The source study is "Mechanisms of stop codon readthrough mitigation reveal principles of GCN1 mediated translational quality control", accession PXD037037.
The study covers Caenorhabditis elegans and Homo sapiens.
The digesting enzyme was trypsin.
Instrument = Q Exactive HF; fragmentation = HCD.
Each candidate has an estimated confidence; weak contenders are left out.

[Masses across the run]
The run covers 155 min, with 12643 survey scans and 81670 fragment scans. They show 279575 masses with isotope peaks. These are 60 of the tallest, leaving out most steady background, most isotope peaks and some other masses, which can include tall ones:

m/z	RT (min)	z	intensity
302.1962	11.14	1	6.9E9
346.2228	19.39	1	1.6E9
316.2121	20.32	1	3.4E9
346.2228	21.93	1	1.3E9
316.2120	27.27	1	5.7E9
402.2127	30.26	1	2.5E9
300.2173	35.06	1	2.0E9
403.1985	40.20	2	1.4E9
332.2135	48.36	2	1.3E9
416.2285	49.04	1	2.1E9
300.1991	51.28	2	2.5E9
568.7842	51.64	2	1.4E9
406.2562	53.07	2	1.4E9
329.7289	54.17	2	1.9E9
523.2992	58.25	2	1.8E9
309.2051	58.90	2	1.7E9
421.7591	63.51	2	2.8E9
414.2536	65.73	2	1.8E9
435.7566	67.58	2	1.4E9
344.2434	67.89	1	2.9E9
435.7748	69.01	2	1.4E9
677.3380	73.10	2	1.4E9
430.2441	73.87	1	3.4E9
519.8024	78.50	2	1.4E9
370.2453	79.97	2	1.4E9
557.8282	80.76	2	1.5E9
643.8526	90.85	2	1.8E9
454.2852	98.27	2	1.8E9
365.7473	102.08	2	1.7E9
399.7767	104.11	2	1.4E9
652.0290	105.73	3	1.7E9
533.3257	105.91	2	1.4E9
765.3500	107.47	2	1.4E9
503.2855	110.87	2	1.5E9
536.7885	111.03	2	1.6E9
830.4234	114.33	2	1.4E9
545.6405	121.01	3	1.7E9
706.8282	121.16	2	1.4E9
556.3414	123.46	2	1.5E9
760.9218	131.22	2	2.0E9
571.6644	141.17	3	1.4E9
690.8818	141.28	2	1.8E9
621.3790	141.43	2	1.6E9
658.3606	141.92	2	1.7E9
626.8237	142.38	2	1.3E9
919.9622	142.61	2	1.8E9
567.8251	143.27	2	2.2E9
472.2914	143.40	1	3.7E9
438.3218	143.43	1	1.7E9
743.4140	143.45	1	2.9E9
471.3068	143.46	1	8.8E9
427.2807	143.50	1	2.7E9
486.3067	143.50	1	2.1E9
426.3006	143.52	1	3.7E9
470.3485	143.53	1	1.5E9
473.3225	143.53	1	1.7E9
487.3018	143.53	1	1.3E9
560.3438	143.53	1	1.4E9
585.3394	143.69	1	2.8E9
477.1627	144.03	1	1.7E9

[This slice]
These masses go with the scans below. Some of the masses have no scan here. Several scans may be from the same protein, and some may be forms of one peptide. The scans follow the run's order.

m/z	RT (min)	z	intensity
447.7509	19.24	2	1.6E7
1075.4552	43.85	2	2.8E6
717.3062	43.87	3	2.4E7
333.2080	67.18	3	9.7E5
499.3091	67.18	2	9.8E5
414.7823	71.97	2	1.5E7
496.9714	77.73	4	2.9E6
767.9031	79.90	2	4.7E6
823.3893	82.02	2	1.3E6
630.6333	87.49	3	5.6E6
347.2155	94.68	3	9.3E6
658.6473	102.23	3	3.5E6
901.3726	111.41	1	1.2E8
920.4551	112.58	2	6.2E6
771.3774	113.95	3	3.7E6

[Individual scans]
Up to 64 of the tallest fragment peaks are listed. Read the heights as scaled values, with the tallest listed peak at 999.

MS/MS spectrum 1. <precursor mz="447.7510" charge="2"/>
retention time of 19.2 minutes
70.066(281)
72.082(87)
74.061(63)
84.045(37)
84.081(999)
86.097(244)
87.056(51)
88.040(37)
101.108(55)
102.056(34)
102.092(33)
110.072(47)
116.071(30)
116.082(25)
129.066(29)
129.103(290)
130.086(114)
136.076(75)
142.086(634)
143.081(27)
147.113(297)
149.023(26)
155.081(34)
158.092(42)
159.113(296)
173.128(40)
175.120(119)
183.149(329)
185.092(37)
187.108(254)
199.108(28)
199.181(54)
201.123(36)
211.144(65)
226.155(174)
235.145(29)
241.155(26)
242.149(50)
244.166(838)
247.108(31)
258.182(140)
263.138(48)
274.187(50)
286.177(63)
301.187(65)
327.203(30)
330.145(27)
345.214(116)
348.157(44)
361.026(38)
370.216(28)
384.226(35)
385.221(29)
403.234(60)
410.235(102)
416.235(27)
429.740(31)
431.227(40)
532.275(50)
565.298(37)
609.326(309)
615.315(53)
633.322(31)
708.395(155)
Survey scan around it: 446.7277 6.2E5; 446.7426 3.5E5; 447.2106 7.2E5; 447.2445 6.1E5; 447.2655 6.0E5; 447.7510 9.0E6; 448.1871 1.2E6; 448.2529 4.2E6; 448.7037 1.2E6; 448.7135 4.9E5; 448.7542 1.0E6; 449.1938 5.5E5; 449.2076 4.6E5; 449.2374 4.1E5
Sequence: K(cm)VYTTPK, moderate
Identified fragments: 70.066 [imm P]; 72.082 [imm V]; 74.061 [imm T]; 84.081 [imm K-NH3]; 101.108 [imm K]; 129.103 [y1-H2O]; 130.086 [y1-NH3]; 136.076 [imm Y]; 147.113 [y1]; 159.113 [a1]; 226.155 [y2-H2O]; 244.166 [y2]; 258.182 [a2]; 286.177 [b2]; 327.203 [y3-H2O]; 345.214 [y3]; 431.227 [b3-H2O]; 532.275 [b4-H2O]; 609.326 [y5]; 633.322 [b5-H2O]; 708.395 [y6]

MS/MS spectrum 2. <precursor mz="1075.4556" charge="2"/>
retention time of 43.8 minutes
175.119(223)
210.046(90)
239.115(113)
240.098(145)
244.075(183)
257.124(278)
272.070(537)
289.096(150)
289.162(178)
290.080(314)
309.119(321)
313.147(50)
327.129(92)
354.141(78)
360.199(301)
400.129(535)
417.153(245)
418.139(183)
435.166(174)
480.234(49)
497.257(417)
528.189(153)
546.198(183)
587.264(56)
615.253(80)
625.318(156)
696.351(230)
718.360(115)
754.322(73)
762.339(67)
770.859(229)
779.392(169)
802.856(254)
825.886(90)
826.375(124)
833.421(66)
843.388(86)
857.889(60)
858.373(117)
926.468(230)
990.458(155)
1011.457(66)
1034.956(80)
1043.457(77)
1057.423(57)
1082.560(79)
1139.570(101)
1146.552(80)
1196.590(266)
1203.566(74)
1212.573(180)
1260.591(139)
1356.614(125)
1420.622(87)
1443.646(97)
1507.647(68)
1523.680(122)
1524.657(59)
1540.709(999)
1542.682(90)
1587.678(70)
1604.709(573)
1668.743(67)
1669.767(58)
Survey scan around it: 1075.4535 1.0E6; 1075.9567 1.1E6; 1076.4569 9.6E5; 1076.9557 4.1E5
Sequence: EC(cam)QQPSC(cam)GGGVFM(ox)AQHANR, very high
Identified fragments: 175.119 [y1]; 257.124 [internal QQ]; 272.070 [b2-H2O]; 289.096 [internal C(cam)Q]; 289.162 [y2]; 290.080 [b2]; 360.199 [y3]; 400.129 [b3-H2O]; 417.153 [internal C(cam)QQ]; 418.139 [b3]; 480.234 [y4-NH3]; 497.257 [y4]; 528.189 [b4-H2O]; 546.198 [b4]; 625.318 [y5]; 696.351 [y6]; 770.859 [y15-CH4SO²⁺]; 779.392 [y7-CH4SO]; 802.856 [y15²⁺]; 843.388 [y7]; 857.889 [y16-H2O²⁺]; 858.373 [y16-NH3²⁺]; 990.458 [y8]; 1043.457 [parent-CH4SO²⁺]; 1139.570 [y11-CH4SO]; 1146.552 [y10]; 1196.590 [y12-CH4SO]; 1203.566 [y11]; 1260.591 [y12]; 1420.622 [y13]; 1443.646 [y14-CH4SO]; 1507.647 [y14]; 1540.709 [y15-CH4SO]; 1587.678 [y15-NH3]; 1604.709 [y15]

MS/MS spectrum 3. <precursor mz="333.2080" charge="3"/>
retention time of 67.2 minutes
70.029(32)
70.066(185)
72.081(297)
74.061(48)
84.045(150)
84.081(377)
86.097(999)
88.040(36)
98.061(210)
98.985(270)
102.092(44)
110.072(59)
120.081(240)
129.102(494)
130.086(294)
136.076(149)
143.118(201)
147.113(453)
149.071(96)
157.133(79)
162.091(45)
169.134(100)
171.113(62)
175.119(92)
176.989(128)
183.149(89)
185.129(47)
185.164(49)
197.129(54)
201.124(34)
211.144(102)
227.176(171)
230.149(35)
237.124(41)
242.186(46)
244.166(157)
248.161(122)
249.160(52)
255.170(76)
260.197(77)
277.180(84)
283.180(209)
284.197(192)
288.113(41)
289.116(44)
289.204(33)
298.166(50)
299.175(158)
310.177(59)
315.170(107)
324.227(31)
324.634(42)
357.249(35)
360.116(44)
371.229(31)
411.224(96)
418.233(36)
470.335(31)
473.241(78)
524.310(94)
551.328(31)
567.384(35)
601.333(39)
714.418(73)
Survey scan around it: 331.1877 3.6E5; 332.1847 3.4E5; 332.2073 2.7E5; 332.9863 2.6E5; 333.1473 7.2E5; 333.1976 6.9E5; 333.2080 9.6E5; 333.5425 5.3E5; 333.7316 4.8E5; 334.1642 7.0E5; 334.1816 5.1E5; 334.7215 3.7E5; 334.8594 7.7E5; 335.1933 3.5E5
Sequence: LAVLKYYK, very high
Identified fragments: 72.081 [imm V]; 74.061 [y1²⁺]; 84.081 [imm K-NH3]; 86.097 [imm L/I]; 129.102 [y1-H2O]; 130.086 [y1-NH3]; 136.076 [imm Y]; 147.113 [y1]; 157.133 [a2]; 185.129 [b2]; 237.124 [y3²⁺]; 284.197 [b3]; 310.177 [y2]; 473.241 [y3]; 601.333 [y4]; 714.418 [y5]

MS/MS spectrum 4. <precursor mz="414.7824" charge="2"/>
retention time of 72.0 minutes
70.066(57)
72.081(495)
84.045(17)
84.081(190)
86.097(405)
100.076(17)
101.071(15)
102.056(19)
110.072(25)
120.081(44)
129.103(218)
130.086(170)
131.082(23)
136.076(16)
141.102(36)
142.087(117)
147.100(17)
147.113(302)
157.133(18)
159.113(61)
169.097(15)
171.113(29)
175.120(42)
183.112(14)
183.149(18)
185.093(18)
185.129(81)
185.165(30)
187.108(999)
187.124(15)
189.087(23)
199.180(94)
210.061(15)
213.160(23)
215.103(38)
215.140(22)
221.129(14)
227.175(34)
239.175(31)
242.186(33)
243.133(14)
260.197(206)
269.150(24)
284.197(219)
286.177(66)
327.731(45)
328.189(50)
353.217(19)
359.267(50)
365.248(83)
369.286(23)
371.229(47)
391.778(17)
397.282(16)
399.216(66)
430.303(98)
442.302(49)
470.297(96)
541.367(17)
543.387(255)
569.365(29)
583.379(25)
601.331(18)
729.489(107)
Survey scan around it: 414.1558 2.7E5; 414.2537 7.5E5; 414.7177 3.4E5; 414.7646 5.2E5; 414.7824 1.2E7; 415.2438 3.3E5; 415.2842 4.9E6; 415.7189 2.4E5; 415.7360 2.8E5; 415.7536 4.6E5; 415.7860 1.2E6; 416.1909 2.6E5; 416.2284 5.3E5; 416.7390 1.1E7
Sequence: VK(cm)LAVLK, moderate
Identified fragments: 72.081 [imm V]; 84.081 [imm K-NH3]; 86.097 [imm L/I]; 129.103 [y1-H2O]; 130.086 [y1-NH3]; 147.113 [y1]; 157.133 [internal LA-CO]; 171.113 [internal AV]; 185.129 [internal LA]; 185.165 [internal VL-CO]; 213.160 [internal VL]; 242.186 [y2-H2O]; 260.197 [y2]; 269.150 [b2-NH3]; 284.197 [internal LAV]; 286.177 [b2]; 359.267 [y3]; 365.248 [y6²⁺]; 371.229 [internal K(cm)LA]; 397.282 [internal LAVL]; 430.303 [y4]; 442.302 [a4]; 470.297 [b4]; 541.367 [a5]; 543.387 [y5]; 569.365 [b5]; 729.489 [y6]

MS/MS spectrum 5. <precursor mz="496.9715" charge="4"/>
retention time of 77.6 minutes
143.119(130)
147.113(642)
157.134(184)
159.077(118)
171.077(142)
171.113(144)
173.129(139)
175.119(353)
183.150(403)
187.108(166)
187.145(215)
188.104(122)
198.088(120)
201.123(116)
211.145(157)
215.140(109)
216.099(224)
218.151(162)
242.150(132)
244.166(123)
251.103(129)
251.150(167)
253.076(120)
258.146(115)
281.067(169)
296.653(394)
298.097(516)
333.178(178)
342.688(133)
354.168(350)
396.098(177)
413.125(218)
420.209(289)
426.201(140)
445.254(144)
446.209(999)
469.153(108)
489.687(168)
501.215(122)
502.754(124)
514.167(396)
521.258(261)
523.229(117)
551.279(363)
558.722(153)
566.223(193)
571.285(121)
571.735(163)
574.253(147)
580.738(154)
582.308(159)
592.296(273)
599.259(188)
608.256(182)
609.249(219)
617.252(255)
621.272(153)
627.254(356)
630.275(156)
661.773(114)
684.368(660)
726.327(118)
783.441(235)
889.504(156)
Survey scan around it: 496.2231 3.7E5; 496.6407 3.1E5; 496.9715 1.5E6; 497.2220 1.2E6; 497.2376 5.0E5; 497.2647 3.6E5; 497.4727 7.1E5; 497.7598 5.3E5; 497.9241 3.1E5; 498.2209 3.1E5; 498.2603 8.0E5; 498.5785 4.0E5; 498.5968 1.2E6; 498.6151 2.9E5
Sequence: C(cam)HDTLVVDTATAAATSGEK with a calcium ion in place of two protons (+37.947 Da); the site is not settled, high
Identified fragments: 147.113 [y1]; 258.146 [y2-H2O]; 296.653 [y6²⁺]; 298.097 [b2]; 333.178 [y3]; 413.125 [b3]; 420.209 [y4]; 489.687 [b8²⁺]; 514.167 [b4]; 521.258 [y5]; 571.735 [y12-H2O²⁺]; 580.738 [y12²⁺]; 592.296 [y6]; 599.259 [a5]; 609.249 [b5-H2O]; 617.252 [b11-H2O²⁺]; 621.272 [y13-H2O²⁺]; 627.254 [b5]; 630.275 [y13²⁺]; 661.773 [b12²⁺]; 726.327 [b6]

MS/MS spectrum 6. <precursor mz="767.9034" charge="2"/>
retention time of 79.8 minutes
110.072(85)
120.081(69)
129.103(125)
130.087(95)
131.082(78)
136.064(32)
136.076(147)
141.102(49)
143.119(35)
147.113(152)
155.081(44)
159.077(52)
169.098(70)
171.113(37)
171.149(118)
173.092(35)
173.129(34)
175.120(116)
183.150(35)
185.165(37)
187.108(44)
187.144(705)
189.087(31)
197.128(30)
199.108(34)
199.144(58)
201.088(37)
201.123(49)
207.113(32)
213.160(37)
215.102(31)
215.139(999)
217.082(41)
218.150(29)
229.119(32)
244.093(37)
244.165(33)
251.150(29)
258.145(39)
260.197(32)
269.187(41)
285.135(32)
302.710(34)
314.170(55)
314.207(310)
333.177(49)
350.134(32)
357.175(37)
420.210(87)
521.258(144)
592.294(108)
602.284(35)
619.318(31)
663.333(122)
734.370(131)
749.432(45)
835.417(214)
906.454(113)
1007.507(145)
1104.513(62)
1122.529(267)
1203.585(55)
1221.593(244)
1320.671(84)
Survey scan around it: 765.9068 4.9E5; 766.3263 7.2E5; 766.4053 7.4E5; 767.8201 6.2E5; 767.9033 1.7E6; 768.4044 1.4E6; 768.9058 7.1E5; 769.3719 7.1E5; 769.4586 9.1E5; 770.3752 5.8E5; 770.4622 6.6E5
Against scan 5, this peptide measures about 450.06 Da lighter. Recurring here: that scan's y1, y3, y4, y5 and y6.
Sequence: TLVVDTATAAATSGEK, very high
Identified fragments: 129.103 [y1-H2O]; 130.087 [y1-NH3]; 147.113 [y1]; 155.081 [internal TA-H2O]; 171.149 [internal VV-CO]; 173.092 [internal TA]; 185.165 [internal LV-CO]; 187.108 [internal VD-CO]; 187.144 [a2]; 189.087 [internal TS]; 197.128 [b2-H2O]; 199.144 [internal VV]; 213.160 [internal LV]; 215.102 [internal VD]; 215.139 [b2]; 217.082 [internal DT]; 258.145 [y2-H2O]; 314.170 [internal VVD]; 314.207 [b3]; 333.177 [y3]; 420.210 [y4]; 521.258 [y5]; 592.294 [y6]; 663.333 [y7]; 734.370 [y8]; 835.417 [y9]; 906.454 [y10]; 1007.507 [y11]; 1104.513 [y12-H2O]; 1122.529 [y12]; 1203.585 [y13-H2O]; 1221.593 [y13]; 1320.671 [y14]

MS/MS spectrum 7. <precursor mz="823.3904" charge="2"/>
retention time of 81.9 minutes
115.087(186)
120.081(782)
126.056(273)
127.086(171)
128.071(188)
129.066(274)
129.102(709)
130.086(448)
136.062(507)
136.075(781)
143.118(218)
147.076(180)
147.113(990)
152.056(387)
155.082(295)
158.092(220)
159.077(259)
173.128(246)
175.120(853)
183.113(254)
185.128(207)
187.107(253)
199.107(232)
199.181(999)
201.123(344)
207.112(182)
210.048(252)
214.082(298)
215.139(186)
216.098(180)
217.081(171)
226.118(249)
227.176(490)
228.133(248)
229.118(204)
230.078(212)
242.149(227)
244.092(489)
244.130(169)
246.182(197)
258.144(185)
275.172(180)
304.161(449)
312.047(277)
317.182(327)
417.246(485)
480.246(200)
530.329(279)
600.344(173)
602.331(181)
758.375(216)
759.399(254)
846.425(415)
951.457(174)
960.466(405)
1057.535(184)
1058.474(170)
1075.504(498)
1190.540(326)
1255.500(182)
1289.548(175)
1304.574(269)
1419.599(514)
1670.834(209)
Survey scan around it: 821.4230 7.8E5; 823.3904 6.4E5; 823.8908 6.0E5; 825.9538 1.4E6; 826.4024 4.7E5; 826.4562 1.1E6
Sequence: LLDNDDNSNDIIER, very high
Identified fragments: 158.092 [y1-NH3]; 175.120 [y1]; 199.181 [a2]; 227.176 [b2]; 304.161 [y2]; 417.246 [y3]; 530.329 [y4]; 759.399 [y6]; 846.425 [y7]; 960.466 [y8]; 1058.474 [y9-NH3]; 1075.504 [y9]; 1190.540 [y10]; 1304.574 [y11]; 1419.599 [y12]

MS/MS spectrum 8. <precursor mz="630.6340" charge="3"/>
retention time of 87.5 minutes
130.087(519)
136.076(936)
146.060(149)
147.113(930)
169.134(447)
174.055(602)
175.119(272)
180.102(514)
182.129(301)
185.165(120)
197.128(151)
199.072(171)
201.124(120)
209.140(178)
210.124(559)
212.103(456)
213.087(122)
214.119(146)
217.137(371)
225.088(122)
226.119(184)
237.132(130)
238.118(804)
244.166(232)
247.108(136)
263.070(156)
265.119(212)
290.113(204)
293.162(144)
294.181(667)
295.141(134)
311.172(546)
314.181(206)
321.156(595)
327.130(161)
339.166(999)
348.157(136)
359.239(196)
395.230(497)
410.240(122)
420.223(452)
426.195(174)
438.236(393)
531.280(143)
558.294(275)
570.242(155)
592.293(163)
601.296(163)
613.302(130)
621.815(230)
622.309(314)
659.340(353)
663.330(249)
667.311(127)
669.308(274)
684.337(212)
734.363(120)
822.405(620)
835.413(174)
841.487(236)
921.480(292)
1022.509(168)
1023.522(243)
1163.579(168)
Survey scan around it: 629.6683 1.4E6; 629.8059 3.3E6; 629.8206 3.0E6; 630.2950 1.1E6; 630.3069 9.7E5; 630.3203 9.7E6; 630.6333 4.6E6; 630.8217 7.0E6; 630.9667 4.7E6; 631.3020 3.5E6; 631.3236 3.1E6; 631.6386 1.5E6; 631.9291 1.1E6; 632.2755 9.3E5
Compared with scan 6, this peptide measures about 355.09 Da heavier. The peaks in common include scan 6's y1, y6, y7, y8 and y9. Shifted by that mass: that scan's b3 to 669.308 (b6 here).
Sequence: CHDTLVVDTATAAATSGEK, moderate
Identified fragments: 130.087 [y1-NH3]; 147.113 [y1]; 570.242 [b5]; 592.293 [y6]; 663.330 [y7]; 669.308 [b6]; 734.363 [y8]; 835.413 [y9]

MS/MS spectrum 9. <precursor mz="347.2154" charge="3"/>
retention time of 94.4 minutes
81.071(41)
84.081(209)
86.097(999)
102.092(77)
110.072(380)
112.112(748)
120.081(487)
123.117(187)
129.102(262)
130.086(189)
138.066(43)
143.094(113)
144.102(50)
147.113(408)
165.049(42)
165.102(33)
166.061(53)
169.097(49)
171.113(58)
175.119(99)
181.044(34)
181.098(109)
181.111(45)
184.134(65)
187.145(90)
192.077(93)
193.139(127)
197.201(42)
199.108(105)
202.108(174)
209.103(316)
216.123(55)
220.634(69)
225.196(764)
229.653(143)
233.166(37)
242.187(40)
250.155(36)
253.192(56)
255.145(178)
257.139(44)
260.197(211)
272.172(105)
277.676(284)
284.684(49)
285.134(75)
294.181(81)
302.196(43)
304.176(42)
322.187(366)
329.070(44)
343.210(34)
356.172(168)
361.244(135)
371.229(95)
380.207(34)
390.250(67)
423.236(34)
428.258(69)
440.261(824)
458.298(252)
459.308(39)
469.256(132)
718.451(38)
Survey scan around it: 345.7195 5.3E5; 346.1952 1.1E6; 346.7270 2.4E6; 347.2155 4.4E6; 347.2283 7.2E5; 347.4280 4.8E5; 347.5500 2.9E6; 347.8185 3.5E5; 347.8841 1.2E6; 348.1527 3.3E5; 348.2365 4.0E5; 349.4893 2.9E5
Sequence: LAHFLPTLK, very high
Identified fragments: 84.081 [imm K-NH3]; 86.097 [imm L/I]; 110.072 [imm H]; 120.081 [imm F]; 129.102 [y1-H2O]; 130.086 [y1-NH3]; 147.113 [y1]; 229.653 [y4²⁺]; 242.187 [y2-H2O]; 260.197 [y2]; 304.176 [b3-H2O]; 322.187 [b3]; 356.172 [internal AHF]; 361.244 [y3]; 428.258 [y7²⁺]; 458.298 [y4]; 469.256 [b4]; 718.451 [y6]

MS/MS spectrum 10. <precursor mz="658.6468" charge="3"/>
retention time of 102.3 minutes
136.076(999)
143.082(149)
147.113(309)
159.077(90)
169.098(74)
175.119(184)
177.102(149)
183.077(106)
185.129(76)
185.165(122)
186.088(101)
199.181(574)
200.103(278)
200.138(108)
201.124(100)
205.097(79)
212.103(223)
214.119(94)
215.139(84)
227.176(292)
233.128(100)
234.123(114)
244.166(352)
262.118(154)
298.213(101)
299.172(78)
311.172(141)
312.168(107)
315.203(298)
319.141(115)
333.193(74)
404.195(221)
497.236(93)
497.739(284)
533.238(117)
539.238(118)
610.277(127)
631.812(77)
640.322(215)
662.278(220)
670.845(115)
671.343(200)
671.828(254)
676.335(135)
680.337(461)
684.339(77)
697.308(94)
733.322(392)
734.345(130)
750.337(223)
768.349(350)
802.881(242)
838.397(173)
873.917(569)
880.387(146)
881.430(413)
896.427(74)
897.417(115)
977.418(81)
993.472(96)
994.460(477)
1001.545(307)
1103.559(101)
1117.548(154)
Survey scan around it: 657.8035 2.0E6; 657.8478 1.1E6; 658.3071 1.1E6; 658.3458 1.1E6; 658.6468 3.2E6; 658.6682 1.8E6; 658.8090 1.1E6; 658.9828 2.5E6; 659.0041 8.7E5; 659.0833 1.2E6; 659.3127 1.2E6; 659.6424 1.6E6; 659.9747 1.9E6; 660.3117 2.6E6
Sequence: VC(cam)AHAASALVNFAEEC(cam)PK, very high
Identified fragments: 147.113 [y1]; 244.166 [y2]; 404.195 [y3]; 533.238 [y4]; 539.238 [b5]; 610.277 [b6]; 662.278 [y5]; 697.308 [b7]; 733.322 [y6]; 750.337 [b8-H2O]; 768.349 [b8]; 880.387 [y7]; 881.430 [b9]

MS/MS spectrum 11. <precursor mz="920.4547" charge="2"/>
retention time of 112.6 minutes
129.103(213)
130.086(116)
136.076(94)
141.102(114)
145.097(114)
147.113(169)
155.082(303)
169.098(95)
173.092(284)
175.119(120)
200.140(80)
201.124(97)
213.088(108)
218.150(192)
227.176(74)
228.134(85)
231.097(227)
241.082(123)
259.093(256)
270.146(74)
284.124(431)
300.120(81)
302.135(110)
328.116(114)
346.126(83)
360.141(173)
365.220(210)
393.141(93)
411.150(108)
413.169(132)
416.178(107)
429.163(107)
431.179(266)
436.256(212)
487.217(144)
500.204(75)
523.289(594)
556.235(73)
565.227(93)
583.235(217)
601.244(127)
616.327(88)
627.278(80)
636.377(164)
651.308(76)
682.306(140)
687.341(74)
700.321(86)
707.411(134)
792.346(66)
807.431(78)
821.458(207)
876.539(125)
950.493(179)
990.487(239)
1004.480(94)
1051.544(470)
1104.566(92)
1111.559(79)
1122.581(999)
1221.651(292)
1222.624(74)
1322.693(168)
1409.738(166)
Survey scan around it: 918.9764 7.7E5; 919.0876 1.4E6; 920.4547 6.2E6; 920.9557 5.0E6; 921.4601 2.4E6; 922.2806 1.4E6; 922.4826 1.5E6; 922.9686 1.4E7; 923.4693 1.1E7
Sequence: ATEESTVATENAISAFAK, very high
Identified fragments: 129.103 [y1-H2O]; 130.086 [y1-NH3]; 145.097 [a2]; 147.113 [y1]; 155.082 [b2-H2O]; 173.092 [b2]; 200.140 [y2-H2O]; 201.124 [y2-NH3]; 213.088 [internal TE-H2O]; 218.150 [y2]; 231.097 [internal TE]; 241.082 [internal EE-H2O]; 259.093 [internal EE]; 284.124 [b3-H2O]; 302.135 [b3]; 328.116 [internal EES-H2O]; 346.126 [internal EES]; 360.141 [internal TEE]; 365.220 [y3]; 413.169 [b4-H2O]; 416.178 [internal ATEN]; 431.179 [b4]; 436.256 [y4]; 500.204 [b5-H2O]; 523.289 [y5]; 601.244 [b6-H2O]; 636.377 [y6]; 700.321 [b7-H2O]; 707.411 [y7]; 821.458 [y8]; 950.493 [y9]; 1051.544 [y10]; 1104.566 [y11-H2O]; 1122.581 [y11]; 1221.651 [y12]; 1322.693 [y13]; 1409.738 [y14]

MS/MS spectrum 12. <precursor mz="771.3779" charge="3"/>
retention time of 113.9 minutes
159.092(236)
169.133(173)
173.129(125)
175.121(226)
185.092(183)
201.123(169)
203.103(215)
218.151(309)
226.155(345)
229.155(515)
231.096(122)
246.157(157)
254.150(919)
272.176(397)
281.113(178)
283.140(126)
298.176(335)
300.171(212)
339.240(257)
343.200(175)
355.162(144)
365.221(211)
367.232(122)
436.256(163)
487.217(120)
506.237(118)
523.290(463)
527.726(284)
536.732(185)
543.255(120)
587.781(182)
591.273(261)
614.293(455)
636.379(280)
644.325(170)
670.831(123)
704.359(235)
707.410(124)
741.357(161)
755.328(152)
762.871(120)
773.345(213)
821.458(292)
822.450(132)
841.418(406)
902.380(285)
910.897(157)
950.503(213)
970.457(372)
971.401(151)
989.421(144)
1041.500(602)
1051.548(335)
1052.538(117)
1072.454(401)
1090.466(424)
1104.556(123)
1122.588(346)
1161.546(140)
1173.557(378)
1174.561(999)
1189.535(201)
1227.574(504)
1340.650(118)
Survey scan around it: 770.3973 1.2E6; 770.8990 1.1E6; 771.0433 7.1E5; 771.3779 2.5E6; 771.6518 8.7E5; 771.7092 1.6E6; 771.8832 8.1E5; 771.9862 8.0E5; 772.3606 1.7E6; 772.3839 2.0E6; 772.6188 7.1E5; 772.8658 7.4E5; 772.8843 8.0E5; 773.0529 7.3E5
Sequence: EDARATEESTVATENAISAFAK as its M+1 isotope, very high
Identified fragments: 201.123 [y2-NH3]; 218.151 [y2]; 343.200 [internal AISA]; 365.221 [y3]; 436.256 [y4]; 523.290 [y5]; 536.732 [b10-H2O²⁺]; 543.255 [b5]; 636.379 [y6]; 707.410 [y7]; 755.328 [b7-H2O]; 773.345 [b7]; 821.458 [y8]; 902.380 [b8]; 950.503 [y9]; 971.401 [b9-H2O]; 989.421 [b9]; 1051.548 [y10]; 1072.454 [b10-H2O]; 1090.466 [b10]; 1104.556 [y11-H2O]; 1122.588 [y11]; 1161.546 [a11]; 1189.535 [b11]

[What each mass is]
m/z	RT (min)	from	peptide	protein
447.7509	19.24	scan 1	K(cm)VYTTPK (uncertain)	rps-27A, if the peptide is right
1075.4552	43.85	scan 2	EC(cam)QQPSC(cam)GGGVFM(ox)AQHANR	rps-27A
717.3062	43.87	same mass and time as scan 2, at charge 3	EC(cam)QQPSC(cam)GGGVFM(ox)AQHANR	rps-27A
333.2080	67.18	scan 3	LAVLKYYK	rps-27A (or a close relative)
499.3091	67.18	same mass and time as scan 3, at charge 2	LAVLKYYK	rps-27A (or a close relative)
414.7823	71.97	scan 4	VK(cm)LAVLK (uncertain)	rps-27A (or a close relative), if the peptide is right
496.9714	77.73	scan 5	C(cam)HDTLVVDTATAAATSGEK and a calcium ion in place of two protons (+37.947 Da), position not fixed by the fragments	rps-27A
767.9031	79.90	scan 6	TLVVDTATAAATSGEK	rps-27A
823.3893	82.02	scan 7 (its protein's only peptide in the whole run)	LLDNDDNSNDIIER	cdf-1 (rests on one peptide)
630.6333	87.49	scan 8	CHDTLVVDTATAAATSGEK (uncertain)	rps-27A, if the peptide is right
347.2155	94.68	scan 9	LAHFLPTLK	imb-3
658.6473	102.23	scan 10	VC(cam)AHAASALVNFAEEC(cam)PK	imb-3
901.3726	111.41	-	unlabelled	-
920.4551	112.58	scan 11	ATEESTVATENAISAFAK	imb-3
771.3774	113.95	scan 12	EDARATEESTVATENAISAFAK as its M+1 isotope	imb-3

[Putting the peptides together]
- Scans 2, 3, 5 and 6: 4 peptides of Ubiquitin-like protein 1-ribosomal protein eS31 fusion protein (rps-27A, P37165). These scans cover residues 94-101, 114-132 and 138-156 of its 163 residues. 1 of the peptides could also come from a close relative. Scans 1, 4 and 8 may belong here too.
- Scans 9, 10, 11 and 12: 4 peptides of Importin N-terminal domain-containing protein (imb-3, Q9N5V3). These scans cover residues 161-169, 455-472 and 949-970 of its 1092 residues.